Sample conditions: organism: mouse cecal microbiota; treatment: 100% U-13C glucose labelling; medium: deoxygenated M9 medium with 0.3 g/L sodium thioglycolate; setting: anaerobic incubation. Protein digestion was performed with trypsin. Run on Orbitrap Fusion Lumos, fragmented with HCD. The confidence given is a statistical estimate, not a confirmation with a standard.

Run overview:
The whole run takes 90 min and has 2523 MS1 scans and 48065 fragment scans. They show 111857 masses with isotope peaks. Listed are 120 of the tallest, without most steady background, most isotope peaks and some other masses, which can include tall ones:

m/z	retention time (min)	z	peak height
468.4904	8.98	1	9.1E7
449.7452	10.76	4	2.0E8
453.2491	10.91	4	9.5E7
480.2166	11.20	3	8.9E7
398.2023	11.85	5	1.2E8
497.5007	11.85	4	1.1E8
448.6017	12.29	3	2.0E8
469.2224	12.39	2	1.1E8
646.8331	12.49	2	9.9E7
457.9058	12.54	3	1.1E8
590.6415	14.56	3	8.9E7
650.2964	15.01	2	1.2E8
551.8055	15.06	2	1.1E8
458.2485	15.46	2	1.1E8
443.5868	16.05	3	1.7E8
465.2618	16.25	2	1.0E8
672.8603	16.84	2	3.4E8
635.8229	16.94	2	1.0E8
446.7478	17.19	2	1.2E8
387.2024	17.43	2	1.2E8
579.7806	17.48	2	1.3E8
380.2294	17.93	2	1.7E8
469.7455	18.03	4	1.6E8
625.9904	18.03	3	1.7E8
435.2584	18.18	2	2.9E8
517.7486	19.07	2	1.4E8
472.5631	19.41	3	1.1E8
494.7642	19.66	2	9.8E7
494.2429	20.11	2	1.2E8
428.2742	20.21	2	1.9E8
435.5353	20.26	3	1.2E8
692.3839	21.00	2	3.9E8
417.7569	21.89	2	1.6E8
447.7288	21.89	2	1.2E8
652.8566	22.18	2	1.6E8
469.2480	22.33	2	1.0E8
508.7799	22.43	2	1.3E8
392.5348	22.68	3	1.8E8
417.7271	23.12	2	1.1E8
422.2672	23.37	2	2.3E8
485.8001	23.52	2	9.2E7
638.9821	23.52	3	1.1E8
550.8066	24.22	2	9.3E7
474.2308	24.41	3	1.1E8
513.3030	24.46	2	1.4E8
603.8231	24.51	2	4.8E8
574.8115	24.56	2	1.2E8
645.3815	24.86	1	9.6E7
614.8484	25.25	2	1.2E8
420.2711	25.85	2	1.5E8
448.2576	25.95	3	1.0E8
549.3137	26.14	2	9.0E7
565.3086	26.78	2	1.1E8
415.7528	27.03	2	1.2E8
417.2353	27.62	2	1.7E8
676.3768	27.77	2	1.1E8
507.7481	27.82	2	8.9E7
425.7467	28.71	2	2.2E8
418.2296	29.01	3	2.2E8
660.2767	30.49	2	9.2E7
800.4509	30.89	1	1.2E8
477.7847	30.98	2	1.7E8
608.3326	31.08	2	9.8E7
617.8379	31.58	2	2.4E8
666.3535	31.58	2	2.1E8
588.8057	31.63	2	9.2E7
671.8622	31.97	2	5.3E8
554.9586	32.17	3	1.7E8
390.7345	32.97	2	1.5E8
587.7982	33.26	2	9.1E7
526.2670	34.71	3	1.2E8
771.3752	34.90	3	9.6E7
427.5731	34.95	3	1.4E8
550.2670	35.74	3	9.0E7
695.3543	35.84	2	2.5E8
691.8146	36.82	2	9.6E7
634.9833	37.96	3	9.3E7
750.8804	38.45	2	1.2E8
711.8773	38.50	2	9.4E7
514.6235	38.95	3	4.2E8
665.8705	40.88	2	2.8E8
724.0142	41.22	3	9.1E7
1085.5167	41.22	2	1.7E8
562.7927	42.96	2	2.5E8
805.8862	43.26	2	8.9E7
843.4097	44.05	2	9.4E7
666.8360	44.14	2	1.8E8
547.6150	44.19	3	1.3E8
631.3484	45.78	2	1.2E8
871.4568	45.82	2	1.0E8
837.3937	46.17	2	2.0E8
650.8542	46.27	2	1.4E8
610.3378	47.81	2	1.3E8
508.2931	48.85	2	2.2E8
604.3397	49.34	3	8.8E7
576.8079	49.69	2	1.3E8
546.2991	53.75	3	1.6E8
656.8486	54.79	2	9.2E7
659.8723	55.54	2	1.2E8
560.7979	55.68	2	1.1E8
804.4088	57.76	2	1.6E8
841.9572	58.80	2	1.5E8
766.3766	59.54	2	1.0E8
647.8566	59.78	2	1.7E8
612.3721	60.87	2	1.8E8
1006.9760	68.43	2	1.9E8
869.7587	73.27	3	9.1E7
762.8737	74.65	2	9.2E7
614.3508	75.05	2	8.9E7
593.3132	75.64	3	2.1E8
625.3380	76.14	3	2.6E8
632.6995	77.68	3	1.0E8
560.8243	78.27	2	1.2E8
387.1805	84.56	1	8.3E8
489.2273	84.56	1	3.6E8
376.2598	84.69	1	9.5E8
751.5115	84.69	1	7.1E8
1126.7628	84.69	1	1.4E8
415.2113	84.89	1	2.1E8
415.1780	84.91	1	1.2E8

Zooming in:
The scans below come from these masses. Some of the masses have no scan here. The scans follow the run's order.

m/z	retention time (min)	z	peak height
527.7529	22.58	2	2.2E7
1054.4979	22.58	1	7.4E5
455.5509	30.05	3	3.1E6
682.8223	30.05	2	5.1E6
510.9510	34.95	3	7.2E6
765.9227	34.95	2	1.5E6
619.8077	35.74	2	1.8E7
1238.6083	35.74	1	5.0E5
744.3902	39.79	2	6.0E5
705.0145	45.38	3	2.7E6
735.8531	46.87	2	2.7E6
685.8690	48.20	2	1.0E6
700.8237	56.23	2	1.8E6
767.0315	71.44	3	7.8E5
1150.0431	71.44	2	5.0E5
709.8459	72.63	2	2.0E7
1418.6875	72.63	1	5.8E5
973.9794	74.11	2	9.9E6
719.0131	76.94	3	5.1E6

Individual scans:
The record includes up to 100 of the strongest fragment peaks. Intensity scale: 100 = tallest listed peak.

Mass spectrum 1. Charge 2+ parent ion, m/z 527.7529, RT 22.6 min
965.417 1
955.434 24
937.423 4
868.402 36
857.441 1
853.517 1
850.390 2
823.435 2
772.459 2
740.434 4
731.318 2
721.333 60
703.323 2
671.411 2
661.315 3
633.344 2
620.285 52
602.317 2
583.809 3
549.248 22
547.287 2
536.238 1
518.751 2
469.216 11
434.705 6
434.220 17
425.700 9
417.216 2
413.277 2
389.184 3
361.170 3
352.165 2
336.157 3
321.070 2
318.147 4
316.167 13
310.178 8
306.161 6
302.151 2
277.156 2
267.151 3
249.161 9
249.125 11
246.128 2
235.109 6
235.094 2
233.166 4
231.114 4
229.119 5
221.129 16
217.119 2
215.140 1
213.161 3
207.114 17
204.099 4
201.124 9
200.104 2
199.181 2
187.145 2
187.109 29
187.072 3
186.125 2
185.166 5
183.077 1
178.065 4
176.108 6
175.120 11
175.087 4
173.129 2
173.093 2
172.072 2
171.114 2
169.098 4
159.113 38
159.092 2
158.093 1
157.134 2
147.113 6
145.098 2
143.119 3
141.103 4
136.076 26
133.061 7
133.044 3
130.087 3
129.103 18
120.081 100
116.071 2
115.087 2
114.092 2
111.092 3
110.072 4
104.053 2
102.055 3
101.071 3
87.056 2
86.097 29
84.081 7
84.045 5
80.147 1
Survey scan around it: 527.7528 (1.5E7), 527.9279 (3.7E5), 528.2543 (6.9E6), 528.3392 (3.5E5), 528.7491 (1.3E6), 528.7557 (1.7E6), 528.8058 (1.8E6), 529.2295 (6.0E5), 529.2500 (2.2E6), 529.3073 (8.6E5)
ID: VSFTADQMR
Reliability: 99%
Ions assigned:
mz,ion
175.120,y1
306.161,y2
434.220,y3
549.248,y4
620.285,y5
721.333,y6
361.170,y6(2+)
868.402,y7
434.705,y7(2+)
955.434,y8
187.109,b2
158.093,y1-NH3
703.323,y6-H2O
352.165,y6-H2O(2+)
850.390,y7-H2O
425.700,y7-H2O(2+)
937.423,y8-H2O
469.216,y8-H2O(2+)
169.098,b2-H2O
316.167,b3-H2O
417.216,b4-H2O
159.113,a2
518.751,parent-H2O(2+)
145.098,internal-TA-CO
173.093,internal-TA
187.072,internal-AD
207.114,internal-SF-CO
221.129,internal-FT-CO
231.114,internal-FT-H2O
235.109,internal-SF
249.125,internal-FT
318.147,internal-SFT-H2O
336.157,internal-SFT
84.045,Imm-Q-NH3
101.071,Imm-Q
104.053,Imm-M
120.081,Imm-F

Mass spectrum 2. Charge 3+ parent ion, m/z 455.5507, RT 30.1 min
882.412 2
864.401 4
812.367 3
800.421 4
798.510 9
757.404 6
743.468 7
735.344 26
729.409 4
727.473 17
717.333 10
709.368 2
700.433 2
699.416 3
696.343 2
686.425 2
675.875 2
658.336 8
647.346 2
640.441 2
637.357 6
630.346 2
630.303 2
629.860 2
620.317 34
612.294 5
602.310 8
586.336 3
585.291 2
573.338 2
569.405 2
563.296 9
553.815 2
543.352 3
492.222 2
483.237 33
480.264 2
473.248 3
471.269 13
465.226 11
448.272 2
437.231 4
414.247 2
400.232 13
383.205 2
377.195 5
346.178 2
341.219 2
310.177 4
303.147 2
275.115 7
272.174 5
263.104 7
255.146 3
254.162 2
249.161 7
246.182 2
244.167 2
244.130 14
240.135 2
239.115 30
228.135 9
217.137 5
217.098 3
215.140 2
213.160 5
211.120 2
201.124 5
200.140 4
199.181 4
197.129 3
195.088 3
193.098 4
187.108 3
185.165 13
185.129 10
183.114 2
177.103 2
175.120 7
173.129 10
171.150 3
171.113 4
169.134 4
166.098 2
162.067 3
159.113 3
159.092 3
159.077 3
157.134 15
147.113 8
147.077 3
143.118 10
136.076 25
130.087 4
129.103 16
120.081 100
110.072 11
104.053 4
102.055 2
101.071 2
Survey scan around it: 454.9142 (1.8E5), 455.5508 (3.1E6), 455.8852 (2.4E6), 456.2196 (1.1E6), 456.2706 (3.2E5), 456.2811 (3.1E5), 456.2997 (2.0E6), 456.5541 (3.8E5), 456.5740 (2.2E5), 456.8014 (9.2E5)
ID: HTPFFDGYRPQ
Reliability: 99%
Ions assigned:
mz,ion
147.077,y1
244.130,y2
400.232,y3
563.296,y4
620.317,y5
735.344,y6
882.412,y7
239.115,b2
483.237,b4
630.303,b5
383.205,y3-NH3
717.333,y6-H2O
864.401,y7-H2O
465.226,b4-H2O
612.294,b5-H2O
211.120,a2
602.310,a5
254.162,internal-RP
263.104,internal-FD
346.178,internal-TPF
377.195,internal-GYR
492.222,internal-DGYR
101.071,Imm-Q
110.072,Imm-H
120.081,Imm-F
136.076,Imm-Y

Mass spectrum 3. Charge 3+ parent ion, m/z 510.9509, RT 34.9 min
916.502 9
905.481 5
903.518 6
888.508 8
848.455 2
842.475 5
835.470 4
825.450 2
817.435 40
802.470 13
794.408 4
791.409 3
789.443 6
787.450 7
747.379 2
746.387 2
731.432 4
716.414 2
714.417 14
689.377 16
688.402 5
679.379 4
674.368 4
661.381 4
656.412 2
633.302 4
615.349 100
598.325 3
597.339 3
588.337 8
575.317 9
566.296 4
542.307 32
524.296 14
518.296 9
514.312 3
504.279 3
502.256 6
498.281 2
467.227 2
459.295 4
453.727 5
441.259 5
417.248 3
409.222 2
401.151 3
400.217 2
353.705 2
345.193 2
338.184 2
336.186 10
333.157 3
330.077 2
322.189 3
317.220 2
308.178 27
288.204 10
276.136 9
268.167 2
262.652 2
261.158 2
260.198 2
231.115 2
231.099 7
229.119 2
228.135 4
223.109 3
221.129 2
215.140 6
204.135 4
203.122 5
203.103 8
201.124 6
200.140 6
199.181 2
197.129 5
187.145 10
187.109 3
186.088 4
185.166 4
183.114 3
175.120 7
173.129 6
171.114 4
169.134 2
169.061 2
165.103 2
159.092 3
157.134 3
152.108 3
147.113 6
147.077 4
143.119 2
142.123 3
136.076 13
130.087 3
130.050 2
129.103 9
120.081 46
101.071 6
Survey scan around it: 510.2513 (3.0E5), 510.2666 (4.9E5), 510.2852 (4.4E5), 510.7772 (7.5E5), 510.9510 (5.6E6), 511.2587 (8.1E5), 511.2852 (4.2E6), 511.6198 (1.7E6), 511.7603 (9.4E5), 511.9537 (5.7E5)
ID: RVGGATFQVPTEIR
Reliability: 99%
Ions assigned:
mz,ion
175.120,y1
288.204,y2
417.248,y3
518.296,y4
615.349,y5
308.178,y5(2+)
714.417,y6
842.475,y7
441.259,b5
542.307,b6
689.377,b7
345.193,b7(2+)
817.435,b8
409.222,b8(2+)
916.502,b9
400.217,y3-NH3
597.339,y5-H2O
598.325,y5-NH3
825.450,y7-NH3
524.296,b6-H2O
262.652,b6-H2O(2+)
336.186,b7-H2O(2+)
498.281,b10-H2O(2+)
514.312,a6
661.381,a7
789.443,a8
888.508,a9
169.134,internal-VP-CO
186.088,internal-GGA
197.129,internal-VP
200.140,internal-QV-CO
203.103,internal-TE-CO
228.135,internal-QV
231.099,internal-TE
276.136,internal-FQ
101.071,Imm-Q
120.081,Imm-F

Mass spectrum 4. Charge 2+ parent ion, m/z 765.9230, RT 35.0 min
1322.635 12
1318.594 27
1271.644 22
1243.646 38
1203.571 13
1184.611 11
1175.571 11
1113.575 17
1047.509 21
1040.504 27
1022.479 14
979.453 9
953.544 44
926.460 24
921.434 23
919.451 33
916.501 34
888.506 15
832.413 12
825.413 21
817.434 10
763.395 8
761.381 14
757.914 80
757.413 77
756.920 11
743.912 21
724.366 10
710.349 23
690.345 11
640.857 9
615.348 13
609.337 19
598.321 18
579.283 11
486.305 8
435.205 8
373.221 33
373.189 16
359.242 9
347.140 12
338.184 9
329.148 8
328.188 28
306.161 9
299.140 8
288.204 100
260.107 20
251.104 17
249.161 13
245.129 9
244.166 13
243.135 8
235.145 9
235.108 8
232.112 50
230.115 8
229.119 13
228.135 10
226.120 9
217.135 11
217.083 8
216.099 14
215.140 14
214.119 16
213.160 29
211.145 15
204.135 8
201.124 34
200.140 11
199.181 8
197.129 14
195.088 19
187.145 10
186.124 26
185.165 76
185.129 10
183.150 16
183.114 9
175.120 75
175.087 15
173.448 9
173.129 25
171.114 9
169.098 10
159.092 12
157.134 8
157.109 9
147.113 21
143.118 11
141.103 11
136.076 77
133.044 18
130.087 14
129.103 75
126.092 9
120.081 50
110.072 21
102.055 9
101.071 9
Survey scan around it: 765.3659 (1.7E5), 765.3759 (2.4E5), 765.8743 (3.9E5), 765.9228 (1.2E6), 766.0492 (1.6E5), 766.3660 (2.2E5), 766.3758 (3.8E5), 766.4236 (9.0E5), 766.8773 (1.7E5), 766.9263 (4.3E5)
Same neutral mass as scan 3, at another charge and at about the same time. Shared peaks include that scan's b8, b9, y1, y2 and y5.
ID: RVGGATFQVPTEIR
Reliability: 90%
Ions assigned:
mz,ion
175.120,y1
288.204,y2
615.348,y5
817.434,b8
916.501,b9
1243.646,b12
157.109,y1-H2O
598.321,y5-NH3
888.506,a9
756.920,parent-H2O(2+)
757.413,parent-NH3(2+)
214.119,internal-VGG
230.115,internal-GAT
101.071,Imm-Q
102.055,Imm-E
120.081,Imm-F
757.914,parent-NH3(2+) 13C

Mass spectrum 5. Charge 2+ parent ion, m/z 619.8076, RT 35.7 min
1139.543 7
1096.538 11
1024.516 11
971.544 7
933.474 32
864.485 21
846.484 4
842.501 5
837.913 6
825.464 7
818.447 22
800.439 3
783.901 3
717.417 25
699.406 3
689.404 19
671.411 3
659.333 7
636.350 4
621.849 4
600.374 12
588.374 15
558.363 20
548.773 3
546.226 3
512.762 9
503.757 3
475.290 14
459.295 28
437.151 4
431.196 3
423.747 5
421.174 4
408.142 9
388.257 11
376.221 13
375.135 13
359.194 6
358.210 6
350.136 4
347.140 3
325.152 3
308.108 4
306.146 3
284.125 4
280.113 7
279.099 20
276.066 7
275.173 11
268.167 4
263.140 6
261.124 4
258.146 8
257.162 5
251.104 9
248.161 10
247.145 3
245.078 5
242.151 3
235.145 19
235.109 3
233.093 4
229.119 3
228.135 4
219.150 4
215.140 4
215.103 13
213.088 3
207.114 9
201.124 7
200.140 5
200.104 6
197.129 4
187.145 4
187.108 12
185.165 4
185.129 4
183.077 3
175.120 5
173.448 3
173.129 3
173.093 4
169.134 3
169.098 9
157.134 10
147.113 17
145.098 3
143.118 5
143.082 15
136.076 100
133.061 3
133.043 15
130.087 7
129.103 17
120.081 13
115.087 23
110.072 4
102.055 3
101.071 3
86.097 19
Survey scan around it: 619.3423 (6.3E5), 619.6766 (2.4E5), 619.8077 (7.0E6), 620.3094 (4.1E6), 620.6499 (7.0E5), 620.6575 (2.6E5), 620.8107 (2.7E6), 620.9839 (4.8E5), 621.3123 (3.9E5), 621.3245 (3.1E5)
ID: AAYDEMVALQK
Reliability: 99%
Ions assigned:
mz,ion
147.113,y1
275.173,y2
388.257,y3
459.295,y4
558.363,y5
689.404,y6
818.447,y7
933.474,y8
1096.538,y9
548.773,y9(2+)
143.082,b2
306.146,b3
421.174,b4
129.103,y1-H2O
130.087,y1-NH3
257.162,y2-H2O
258.146,y2-NH3
800.439,y7-H2O
115.087,a2
350.136,internal-AYD
408.142,internal-YDE
431.196,internal-EMVA
86.097,Imm-L/I
101.071,Imm-Q
102.055,Imm-E
136.076,Imm-Y

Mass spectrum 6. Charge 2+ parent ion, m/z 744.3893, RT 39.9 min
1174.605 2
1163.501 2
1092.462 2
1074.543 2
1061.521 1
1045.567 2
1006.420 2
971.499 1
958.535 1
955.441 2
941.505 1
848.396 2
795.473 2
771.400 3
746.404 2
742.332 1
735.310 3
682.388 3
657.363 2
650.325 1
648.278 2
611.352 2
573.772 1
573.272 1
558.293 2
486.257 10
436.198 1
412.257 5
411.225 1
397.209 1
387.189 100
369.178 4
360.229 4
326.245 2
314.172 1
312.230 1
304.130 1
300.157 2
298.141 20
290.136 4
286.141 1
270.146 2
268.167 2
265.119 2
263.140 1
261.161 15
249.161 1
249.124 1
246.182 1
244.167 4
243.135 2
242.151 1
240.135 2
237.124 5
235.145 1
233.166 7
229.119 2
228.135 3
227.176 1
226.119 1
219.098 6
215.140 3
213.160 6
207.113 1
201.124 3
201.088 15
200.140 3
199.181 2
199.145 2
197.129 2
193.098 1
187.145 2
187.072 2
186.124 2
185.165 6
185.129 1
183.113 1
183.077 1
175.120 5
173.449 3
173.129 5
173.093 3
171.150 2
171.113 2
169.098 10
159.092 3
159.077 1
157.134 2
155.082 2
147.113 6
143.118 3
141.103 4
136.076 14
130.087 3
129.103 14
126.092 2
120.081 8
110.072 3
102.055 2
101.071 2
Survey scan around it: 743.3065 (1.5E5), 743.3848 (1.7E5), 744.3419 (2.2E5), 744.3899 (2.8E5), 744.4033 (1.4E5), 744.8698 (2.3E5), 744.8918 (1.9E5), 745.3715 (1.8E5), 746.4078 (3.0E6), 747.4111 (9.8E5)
ID: EAIESYLAAQPAPK
Reliability: 99%
Ions assigned:
mz,ion
147.113,y1
244.167,y2
412.257,y4
611.352,y6
682.388,y7
795.473,y8
958.535,y9
1045.567,y10
1174.605,y11
201.088,b2
314.172,b3
129.103,y1-H2O
130.087,y1-NH3
941.505,y9-NH3
183.077,b2-H2O
102.055,a1
173.093,a2
101.071,Imm-Q
136.076,Imm-Y

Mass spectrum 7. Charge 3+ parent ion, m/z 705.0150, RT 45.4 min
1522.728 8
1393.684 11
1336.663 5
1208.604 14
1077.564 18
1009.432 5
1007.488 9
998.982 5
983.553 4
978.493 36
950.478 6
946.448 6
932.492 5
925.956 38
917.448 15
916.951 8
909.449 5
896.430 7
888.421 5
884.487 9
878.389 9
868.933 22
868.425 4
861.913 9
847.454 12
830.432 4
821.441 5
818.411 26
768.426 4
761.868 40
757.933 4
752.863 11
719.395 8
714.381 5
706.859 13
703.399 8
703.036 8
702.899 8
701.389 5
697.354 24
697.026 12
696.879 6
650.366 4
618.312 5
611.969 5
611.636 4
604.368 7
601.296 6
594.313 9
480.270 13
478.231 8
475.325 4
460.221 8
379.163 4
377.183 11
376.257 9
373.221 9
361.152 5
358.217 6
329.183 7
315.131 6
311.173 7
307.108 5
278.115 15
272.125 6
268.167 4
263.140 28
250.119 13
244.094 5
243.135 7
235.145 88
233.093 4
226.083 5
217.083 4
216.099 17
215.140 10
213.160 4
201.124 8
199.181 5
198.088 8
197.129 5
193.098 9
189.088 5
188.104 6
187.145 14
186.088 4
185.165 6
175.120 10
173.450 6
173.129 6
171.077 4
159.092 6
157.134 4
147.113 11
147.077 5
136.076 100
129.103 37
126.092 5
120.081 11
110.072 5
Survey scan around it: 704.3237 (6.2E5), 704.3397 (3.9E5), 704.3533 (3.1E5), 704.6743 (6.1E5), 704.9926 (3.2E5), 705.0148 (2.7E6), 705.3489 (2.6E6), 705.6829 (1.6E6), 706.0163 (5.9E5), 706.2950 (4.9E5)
ID: VYNTIEGGAMVMQDEVTKK
Reliability: 99%
Ions assigned:
mz,ion
147.113,y1
376.257,y3
475.325,y4
604.368,y5
719.395,y6
847.454,y7
978.493,y8
1077.564,y9
1208.604,y10
1336.663,y12
1393.684,y13
1522.728,y14
761.868,y14(2+)
818.411,y15(2+)
868.933,y16(2+)
925.956,y17(2+)
1007.488,y18(2+)
263.140,b2
377.183,b3
478.231,b4
129.103,y1-H2O
701.389,y6-H2O
830.432,y7-NH3
752.863,y14-H2O(2+)
916.951,y17-H2O(2+)
917.448,y17-NH3(2+)
998.982,y18-NH3(2+)
460.221,b4-H2O
235.145,a2
173.129,internal-VT-CO
186.088,internal-GGA
187.145,internal-TI-CO
188.104,internal-NT-CO
197.129,internal-TI-H2O
198.088,internal-NT-H2O
201.124,internal-VT
215.140,internal-TI
216.099,internal-NT
243.135,internal-IE
244.094,internal-QD
250.119,internal-YN-CO
278.115,internal-YN
311.173,internal-NTI-H2O
315.131,internal-EGGA
329.183,internal-NTI
361.152,internal-YNT-H2O
379.163,internal-YNT
136.076,Imm-Y

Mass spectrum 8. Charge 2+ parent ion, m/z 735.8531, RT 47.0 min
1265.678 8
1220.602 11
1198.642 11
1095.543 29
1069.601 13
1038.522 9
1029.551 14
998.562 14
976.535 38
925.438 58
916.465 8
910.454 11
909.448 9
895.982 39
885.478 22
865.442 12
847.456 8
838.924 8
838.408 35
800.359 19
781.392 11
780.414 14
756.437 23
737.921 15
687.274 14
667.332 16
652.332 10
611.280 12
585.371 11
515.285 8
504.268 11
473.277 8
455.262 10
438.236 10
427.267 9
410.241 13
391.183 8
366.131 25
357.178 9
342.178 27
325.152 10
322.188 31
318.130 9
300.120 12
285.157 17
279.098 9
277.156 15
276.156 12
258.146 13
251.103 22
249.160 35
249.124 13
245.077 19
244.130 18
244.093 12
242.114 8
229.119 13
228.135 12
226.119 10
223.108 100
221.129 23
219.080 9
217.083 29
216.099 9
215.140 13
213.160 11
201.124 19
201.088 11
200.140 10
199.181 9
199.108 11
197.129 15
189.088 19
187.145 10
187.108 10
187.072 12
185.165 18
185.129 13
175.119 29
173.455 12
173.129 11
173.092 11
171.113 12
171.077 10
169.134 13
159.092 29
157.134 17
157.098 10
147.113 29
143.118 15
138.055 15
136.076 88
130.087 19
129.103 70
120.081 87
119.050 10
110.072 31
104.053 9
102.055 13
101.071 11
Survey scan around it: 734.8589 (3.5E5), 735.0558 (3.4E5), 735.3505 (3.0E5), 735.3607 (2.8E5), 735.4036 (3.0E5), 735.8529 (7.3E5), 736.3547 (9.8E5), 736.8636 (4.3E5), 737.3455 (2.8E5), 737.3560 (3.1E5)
ID: SYDEPVLYIDEK
Reliability: 99%
Ions assigned:
mz,ion
147.113,y1
276.156,y2
391.183,y3
504.268,y4
667.332,y5
780.414,y6
976.535,y8
1220.602,y10
251.103,b2
366.131,b3
129.103,y1-H2O
130.087,y1-NH3
258.146,y2-H2O
223.108,a2
473.277,internal-PVLY
102.055,Imm-E
136.076,Imm-Y

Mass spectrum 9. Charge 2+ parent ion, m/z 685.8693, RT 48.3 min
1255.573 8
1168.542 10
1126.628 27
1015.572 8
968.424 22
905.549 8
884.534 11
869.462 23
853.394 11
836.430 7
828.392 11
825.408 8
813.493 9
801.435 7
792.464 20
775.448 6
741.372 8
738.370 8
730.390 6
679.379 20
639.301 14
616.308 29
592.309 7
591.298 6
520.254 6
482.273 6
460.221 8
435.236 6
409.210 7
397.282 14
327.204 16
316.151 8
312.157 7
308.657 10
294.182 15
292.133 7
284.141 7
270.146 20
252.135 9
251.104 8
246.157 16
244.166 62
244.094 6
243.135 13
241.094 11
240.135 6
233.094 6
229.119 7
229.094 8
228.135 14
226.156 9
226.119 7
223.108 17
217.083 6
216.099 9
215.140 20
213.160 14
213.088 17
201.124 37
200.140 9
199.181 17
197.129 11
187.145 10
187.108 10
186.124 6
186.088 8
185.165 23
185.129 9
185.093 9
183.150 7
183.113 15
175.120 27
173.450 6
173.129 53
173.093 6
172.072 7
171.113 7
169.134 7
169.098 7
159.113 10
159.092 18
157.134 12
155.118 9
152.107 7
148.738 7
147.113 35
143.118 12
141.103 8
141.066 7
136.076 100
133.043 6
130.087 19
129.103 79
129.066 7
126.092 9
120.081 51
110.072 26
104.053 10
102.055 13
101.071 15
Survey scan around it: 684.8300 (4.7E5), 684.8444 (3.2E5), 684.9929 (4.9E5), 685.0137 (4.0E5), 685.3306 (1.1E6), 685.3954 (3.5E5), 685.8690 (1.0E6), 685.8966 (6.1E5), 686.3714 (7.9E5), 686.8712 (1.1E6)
ID: YSSGAIIGSQFIK
Reliability: 98%
Ions assigned:
mz,ion
147.113,y1
679.379,y6
792.464,y7
905.549,y8
251.104,b2
129.103,y1-H2O
130.087,y1-NH3
233.094,b2-H2O
223.108,a2
216.099,internal-SGA
101.071,Imm-Q
120.081,Imm-F
136.076,Imm-Y

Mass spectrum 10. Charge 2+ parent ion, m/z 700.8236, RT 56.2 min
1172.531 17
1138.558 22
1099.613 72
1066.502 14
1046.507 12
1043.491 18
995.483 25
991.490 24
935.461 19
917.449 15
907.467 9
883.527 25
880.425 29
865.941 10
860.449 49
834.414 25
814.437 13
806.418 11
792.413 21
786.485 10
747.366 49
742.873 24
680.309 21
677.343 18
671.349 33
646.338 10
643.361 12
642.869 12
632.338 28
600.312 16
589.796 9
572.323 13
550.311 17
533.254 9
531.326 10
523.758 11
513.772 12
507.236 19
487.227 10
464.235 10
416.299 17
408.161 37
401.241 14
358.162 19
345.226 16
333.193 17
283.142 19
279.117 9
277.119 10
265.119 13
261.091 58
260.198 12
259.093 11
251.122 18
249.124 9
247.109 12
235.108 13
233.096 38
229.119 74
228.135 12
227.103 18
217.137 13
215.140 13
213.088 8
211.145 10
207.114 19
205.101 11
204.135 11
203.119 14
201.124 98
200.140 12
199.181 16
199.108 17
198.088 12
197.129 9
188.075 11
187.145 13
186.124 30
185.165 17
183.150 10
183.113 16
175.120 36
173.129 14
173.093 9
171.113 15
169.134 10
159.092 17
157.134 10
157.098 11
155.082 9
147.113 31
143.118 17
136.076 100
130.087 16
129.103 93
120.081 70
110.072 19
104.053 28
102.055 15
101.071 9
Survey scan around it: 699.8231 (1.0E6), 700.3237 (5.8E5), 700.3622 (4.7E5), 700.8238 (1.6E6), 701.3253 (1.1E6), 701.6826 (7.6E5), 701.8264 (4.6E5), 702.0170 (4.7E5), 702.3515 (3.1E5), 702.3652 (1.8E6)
ID: MEFMLDTADVAR with an M+2 precursor
Reliability: 99%
Ions assigned:
mz,ion
175.120,y1
345.226,y3
632.338,y6
747.366,y7
860.449,y8
991.490,y9
1138.558,y10
261.091,b2
408.161,b3
233.096,a2
102.055,Imm-E
104.053,Imm-M
120.081,Imm-F

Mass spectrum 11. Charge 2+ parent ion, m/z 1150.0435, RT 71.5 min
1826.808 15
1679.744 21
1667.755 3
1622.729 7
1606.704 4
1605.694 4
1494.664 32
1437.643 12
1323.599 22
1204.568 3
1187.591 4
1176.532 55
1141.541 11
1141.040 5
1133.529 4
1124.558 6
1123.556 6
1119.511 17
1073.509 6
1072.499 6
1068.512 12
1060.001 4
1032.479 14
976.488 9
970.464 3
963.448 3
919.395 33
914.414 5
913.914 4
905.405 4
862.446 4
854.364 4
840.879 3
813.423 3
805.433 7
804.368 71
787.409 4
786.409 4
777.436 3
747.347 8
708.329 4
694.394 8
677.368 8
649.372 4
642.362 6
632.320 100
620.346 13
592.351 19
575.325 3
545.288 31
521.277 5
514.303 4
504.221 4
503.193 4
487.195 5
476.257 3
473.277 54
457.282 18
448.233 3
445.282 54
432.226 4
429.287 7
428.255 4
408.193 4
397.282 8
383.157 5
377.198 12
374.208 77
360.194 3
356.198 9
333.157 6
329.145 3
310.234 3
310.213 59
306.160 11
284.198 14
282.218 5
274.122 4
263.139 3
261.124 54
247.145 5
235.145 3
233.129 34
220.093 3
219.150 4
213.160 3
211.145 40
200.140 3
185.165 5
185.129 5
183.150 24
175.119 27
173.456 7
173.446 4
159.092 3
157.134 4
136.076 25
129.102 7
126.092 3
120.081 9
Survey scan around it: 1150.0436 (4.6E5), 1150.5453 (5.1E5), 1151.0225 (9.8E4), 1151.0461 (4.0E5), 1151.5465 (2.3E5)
ID: YPLVFGQGNFGSIDGDSPAAMR
Reliability: 99%
Ions assigned:
mz,ion
175.119,y1
306.160,y2
377.198,y3
448.233,y4
545.288,y5
632.320,y6
747.347,y7
804.368,y8
919.395,y9
1032.479,y10
1119.511,y11
1176.532,y12
1323.599,y13
1437.643,y14
1494.664,y15
1622.729,y16
1679.744,y17
1826.808,y18
913.914,y18(2+)
963.448,y19(2+)
1068.512,y21(2+)
261.124,b2
374.208,b3
473.277,b4
620.346,b5
677.368,b6
805.433,b7
862.446,b8
976.488,b9
1123.556,b10
1605.694,y16-NH3
905.405,y18-NH3(2+)
1060.001,y21-NH3(2+)
356.198,b3-H2O
787.409,b7-H2O
233.129,a2
445.282,a4
592.351,a5
649.372,a6
777.436,a7
1141.040,parent-H2O(2+)
1141.541,parent-NH3(2+)
183.150,internal-PL-CO
185.165,internal-LV-CO
211.145,internal-PL
213.160,internal-LV
219.150,internal-VF-CO
247.145,internal-VF
274.122,internal-AAM
310.213,internal-PLV
333.157,internal-FGQ
432.226,internal-VFGQ
457.282,internal-PLVF
514.303,internal-PLVFG
642.362,internal-PLVFGQ
120.081,Imm-F
136.076,Imm-Y
914.414,y18(2+) 13C
1124.558,b10 13C
1606.704,y16-NH3 13C

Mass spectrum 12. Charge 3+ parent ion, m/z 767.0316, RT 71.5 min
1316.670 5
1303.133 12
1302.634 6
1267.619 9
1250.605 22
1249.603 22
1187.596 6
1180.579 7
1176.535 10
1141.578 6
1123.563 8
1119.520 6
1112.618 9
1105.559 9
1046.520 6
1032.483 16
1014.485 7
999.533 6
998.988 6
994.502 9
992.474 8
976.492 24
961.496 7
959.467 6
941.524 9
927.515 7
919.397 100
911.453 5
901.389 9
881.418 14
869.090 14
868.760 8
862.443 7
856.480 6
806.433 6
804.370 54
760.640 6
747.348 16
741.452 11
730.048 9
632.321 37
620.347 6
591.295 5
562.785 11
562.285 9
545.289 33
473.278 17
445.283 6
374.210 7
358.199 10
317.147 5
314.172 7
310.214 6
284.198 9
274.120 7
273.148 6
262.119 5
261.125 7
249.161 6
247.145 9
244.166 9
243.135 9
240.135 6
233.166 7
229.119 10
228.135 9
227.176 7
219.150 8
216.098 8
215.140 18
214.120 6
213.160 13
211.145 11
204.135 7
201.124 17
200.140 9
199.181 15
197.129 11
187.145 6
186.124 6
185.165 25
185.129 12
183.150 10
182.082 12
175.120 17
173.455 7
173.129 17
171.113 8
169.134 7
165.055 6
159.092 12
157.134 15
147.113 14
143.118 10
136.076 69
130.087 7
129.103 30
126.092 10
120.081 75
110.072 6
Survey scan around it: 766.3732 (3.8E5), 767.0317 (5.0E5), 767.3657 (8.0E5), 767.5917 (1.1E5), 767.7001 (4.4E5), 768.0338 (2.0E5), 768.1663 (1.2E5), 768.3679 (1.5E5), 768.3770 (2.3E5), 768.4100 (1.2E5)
Same neutral mass as scan 11, at another charge and at about the same time. Recurring here: that scan's y5, y6, y7, y8, y9, y10, y11 and y12.
ID: YPLVFGQGNFGSIDGDSPAAMR
Reliability: 99%
Ions assigned:
mz,ion
175.120,y1
545.289,y5
273.148,y5(2+)
632.321,y6
747.348,y7
804.370,y8
919.397,y9
1032.483,y10
1119.520,y11
1176.535,y12
261.125,b2
374.210,b3
473.278,b4
620.347,b5
862.443,b8
976.492,b9
1123.563,b10
1180.579,b11
1267.619,b12
901.389,y9-H2O
959.467,b9-NH3
1105.559,b10-H2O
1249.603,b12-H2O
445.283,a4
173.129,internal-SI-CO
183.150,internal-PL-CO
185.165,internal-LV-CO
201.124,internal-SI
211.145,internal-PL
213.160,internal-LV
219.150,internal-VF-CO
229.119,internal-ID
240.135,internal-PAA
247.145,internal-VF
262.119,internal-NF
310.214,internal-PLV
120.081,Imm-F
136.076,Imm-Y
1250.605,b12-H2O 13C

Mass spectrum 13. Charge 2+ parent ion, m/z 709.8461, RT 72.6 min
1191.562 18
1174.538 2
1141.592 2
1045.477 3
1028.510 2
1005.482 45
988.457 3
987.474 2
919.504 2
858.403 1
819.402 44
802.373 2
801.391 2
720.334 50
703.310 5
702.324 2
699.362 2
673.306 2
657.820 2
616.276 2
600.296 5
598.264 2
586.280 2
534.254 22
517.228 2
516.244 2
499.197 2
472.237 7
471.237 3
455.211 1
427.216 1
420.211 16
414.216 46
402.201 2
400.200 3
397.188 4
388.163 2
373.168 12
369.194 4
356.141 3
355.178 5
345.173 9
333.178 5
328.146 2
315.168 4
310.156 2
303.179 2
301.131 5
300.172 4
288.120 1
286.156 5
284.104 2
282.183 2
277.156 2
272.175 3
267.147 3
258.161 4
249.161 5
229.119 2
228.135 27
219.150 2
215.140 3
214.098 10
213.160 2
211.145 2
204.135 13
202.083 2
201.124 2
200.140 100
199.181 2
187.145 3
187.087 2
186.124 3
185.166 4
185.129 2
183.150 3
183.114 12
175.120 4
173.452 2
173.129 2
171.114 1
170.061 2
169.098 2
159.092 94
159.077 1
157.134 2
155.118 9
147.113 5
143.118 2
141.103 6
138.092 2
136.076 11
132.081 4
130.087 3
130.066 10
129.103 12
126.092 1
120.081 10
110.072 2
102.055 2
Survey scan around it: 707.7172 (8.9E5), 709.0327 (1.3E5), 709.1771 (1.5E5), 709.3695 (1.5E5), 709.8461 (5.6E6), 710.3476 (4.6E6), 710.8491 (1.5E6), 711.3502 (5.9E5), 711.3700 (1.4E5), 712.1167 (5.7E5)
ID: NLWWVWNSEGK
Reliability: 99%
Ions assigned:
mz,ion
147.113,y1
204.135,y2
333.178,y3
420.211,y4
534.254,y5
720.334,y6
819.402,y7
1005.482,y8
1191.562,y9
228.135,b2
414.216,b3
600.296,b4
699.362,b5
129.103,y1-H2O
130.087,y1-NH3
186.124,y2-H2O
315.168,y3-H2O
402.201,y4-H2O
516.244,y5-H2O
517.228,y5-NH3
702.324,y6-H2O
703.310,y6-NH3
801.391,y7-H2O
802.373,y7-NH3
987.474,y8-H2O
988.457,y8-NH3
1174.538,y9-NH3
397.188,b3-NH3
200.140,a2
202.083,internal-NS
258.161,internal-WV-CO
272.175,internal-LW-CO
286.156,internal-WV
300.172,internal-LW
301.131,internal-WN
345.173,internal-WW-CO
373.168,internal-WW
388.163,internal-WNS
400.200,internal-VWN
472.237,internal-WWV
586.280,internal-WVWN
102.055,Imm-E
159.092,Imm-W

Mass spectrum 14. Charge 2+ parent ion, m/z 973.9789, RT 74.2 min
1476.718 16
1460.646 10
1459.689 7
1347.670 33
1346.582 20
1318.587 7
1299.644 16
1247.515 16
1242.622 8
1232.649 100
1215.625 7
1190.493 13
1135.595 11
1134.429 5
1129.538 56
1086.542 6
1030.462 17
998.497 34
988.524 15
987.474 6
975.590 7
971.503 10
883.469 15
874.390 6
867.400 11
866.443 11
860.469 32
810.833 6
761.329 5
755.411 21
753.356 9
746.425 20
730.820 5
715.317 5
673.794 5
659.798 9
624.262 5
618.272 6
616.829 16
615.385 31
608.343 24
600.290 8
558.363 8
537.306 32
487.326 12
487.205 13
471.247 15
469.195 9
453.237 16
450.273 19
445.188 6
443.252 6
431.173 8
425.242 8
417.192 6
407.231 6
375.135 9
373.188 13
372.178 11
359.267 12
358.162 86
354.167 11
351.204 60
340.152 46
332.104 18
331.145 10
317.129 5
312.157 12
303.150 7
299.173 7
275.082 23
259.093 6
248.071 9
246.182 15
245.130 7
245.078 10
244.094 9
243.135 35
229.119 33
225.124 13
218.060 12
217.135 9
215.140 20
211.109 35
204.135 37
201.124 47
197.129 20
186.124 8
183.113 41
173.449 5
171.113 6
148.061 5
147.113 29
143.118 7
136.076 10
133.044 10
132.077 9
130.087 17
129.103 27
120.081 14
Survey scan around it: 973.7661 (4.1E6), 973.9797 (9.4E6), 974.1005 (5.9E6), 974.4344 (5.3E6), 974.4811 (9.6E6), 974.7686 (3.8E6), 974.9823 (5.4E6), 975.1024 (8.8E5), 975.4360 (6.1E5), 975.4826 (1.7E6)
ID: EVELEDPFQNMGAQLVK
Reliability: 99%
Ions assigned:
mz,ion
147.113,y1
246.182,y2
359.267,y3
487.326,y4
558.363,y5
615.385,y6
746.425,y7
860.469,y8
988.524,y9
1135.595,y10
1232.649,y11
616.829,y11(2+)
1347.670,y12
1476.718,y13
229.119,b2
358.162,b3
471.247,b4
600.290,b5
715.317,b6
1460.646,b13
129.103,y1-H2O
130.087,y1-NH3
971.503,y9-NH3
1215.625,y11-NH3
1459.689,y13-NH3
211.109,b2-H2O
340.152,b3-H2O
453.237,b4-H2O
201.124,a2
443.252,a4
215.140,internal-EL-CO
217.135,internal-PF-CO
225.124,internal-EL-H2O
243.135,internal-EL
245.078,internal-ED
245.130,internal-PF
354.167,internal-ELE-H2O
372.178,internal-ELE
373.188,internal-PFQ
431.173,internal-QNMG
487.205,internal-ELED
618.272,internal-PFQNM
120.081,Imm-F
Another precursor seems to contribute: IGQSTEHNYC[Carbamidomethyl]GVNC[Carbamidomethyl]GIMDQFASVFGK (3+), giving b2 171.113, y2 204.135, b3 299.173, y3 351.204, y4 450.273, y5 537.306, y6 608.343, b7 753.356, y7 755.411, b8 867.400, y8 883.469, y9 998.497, b9 1030.462, y10 1129.538, b10 1190.493, y11 1242.622, b11 1247.515, y12 1299.644, b12 1346.582

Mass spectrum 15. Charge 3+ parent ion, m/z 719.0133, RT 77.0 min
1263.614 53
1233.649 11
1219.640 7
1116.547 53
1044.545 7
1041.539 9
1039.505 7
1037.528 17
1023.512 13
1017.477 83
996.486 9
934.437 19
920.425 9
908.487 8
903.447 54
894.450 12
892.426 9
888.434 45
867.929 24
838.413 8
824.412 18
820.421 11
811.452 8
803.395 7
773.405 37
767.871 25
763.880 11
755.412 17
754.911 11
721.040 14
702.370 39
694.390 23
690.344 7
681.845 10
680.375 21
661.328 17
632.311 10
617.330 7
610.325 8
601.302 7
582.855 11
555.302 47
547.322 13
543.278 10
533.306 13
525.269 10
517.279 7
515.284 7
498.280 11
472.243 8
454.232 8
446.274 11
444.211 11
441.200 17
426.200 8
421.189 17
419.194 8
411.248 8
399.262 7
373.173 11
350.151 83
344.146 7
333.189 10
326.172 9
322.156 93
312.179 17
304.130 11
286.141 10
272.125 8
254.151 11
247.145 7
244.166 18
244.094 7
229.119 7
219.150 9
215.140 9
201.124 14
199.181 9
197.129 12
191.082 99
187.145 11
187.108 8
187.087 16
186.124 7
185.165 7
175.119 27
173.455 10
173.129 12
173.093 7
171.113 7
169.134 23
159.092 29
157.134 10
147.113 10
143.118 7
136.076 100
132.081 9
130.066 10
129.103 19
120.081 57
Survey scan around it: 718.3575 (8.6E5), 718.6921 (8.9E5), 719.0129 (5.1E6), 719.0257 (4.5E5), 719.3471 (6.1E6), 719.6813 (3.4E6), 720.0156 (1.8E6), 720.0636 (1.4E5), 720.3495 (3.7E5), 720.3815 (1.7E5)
ID: YWASLGDVFVEDAFGSVHR
Reliability: 99%
Ions assigned:
mz,ion
175.119,y1
312.179,y2
411.248,y3
498.280,y4
555.302,y5
702.370,y6
773.405,y7
888.434,y8
1017.477,y9
1116.547,y10
1263.614,y11
632.311,y11(2+)
681.845,y12(2+)
767.871,y14(2+)
824.412,y15(2+)
867.929,y16(2+)
903.447,y17(2+)
996.486,y18(2+)
350.151,b2
421.189,b3
892.426,b8
894.450,y17-H2O(2+)
322.156,a2
143.118,internal-LG-CO
171.113,internal-LG
173.129,internal-SL-CO
187.108,internal-SV
201.124,internal-SL
219.150,internal-VF-CO
229.119,internal-VE
247.145,internal-VF
272.125,internal-GDV
286.141,internal-LGD
344.146,internal-VED
373.173,internal-SLGD
419.194,internal-GDVF
120.081,Imm-F
136.076,Imm-Y
159.092,Imm-W

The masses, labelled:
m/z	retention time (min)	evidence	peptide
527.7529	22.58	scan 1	VSFTADQMR
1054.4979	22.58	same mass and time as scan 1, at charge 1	VSFTADQMR
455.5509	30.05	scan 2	HTPFFDGYRPQ
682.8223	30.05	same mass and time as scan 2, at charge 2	HTPFFDGYRPQ
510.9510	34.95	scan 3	RVGGATFQVPTEIR
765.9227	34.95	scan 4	RVGGATFQVPTEIR
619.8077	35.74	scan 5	AAYDEMVALQK
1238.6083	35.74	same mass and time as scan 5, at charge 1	AAYDEMVALQK
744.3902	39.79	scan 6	EAIESYLAAQPAPK
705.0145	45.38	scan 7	VYNTIEGGAMVMQDEVTKK
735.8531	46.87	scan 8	SYDEPVLYIDEK
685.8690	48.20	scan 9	YSSGAIIGSQFIK
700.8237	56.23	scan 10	MEFMLDTADVAR with an M+2 precursor
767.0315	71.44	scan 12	YPLVFGQGNFGSIDGDSPAAMR
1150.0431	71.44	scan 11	YPLVFGQGNFGSIDGDSPAAMR
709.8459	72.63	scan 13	NLWWVWNSEGK
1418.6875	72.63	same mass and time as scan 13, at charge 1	NLWWVWNSEGK
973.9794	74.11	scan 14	EVELEDPFQNMGAQLVK
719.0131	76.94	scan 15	YWASLGDVFVEDAFGSVHR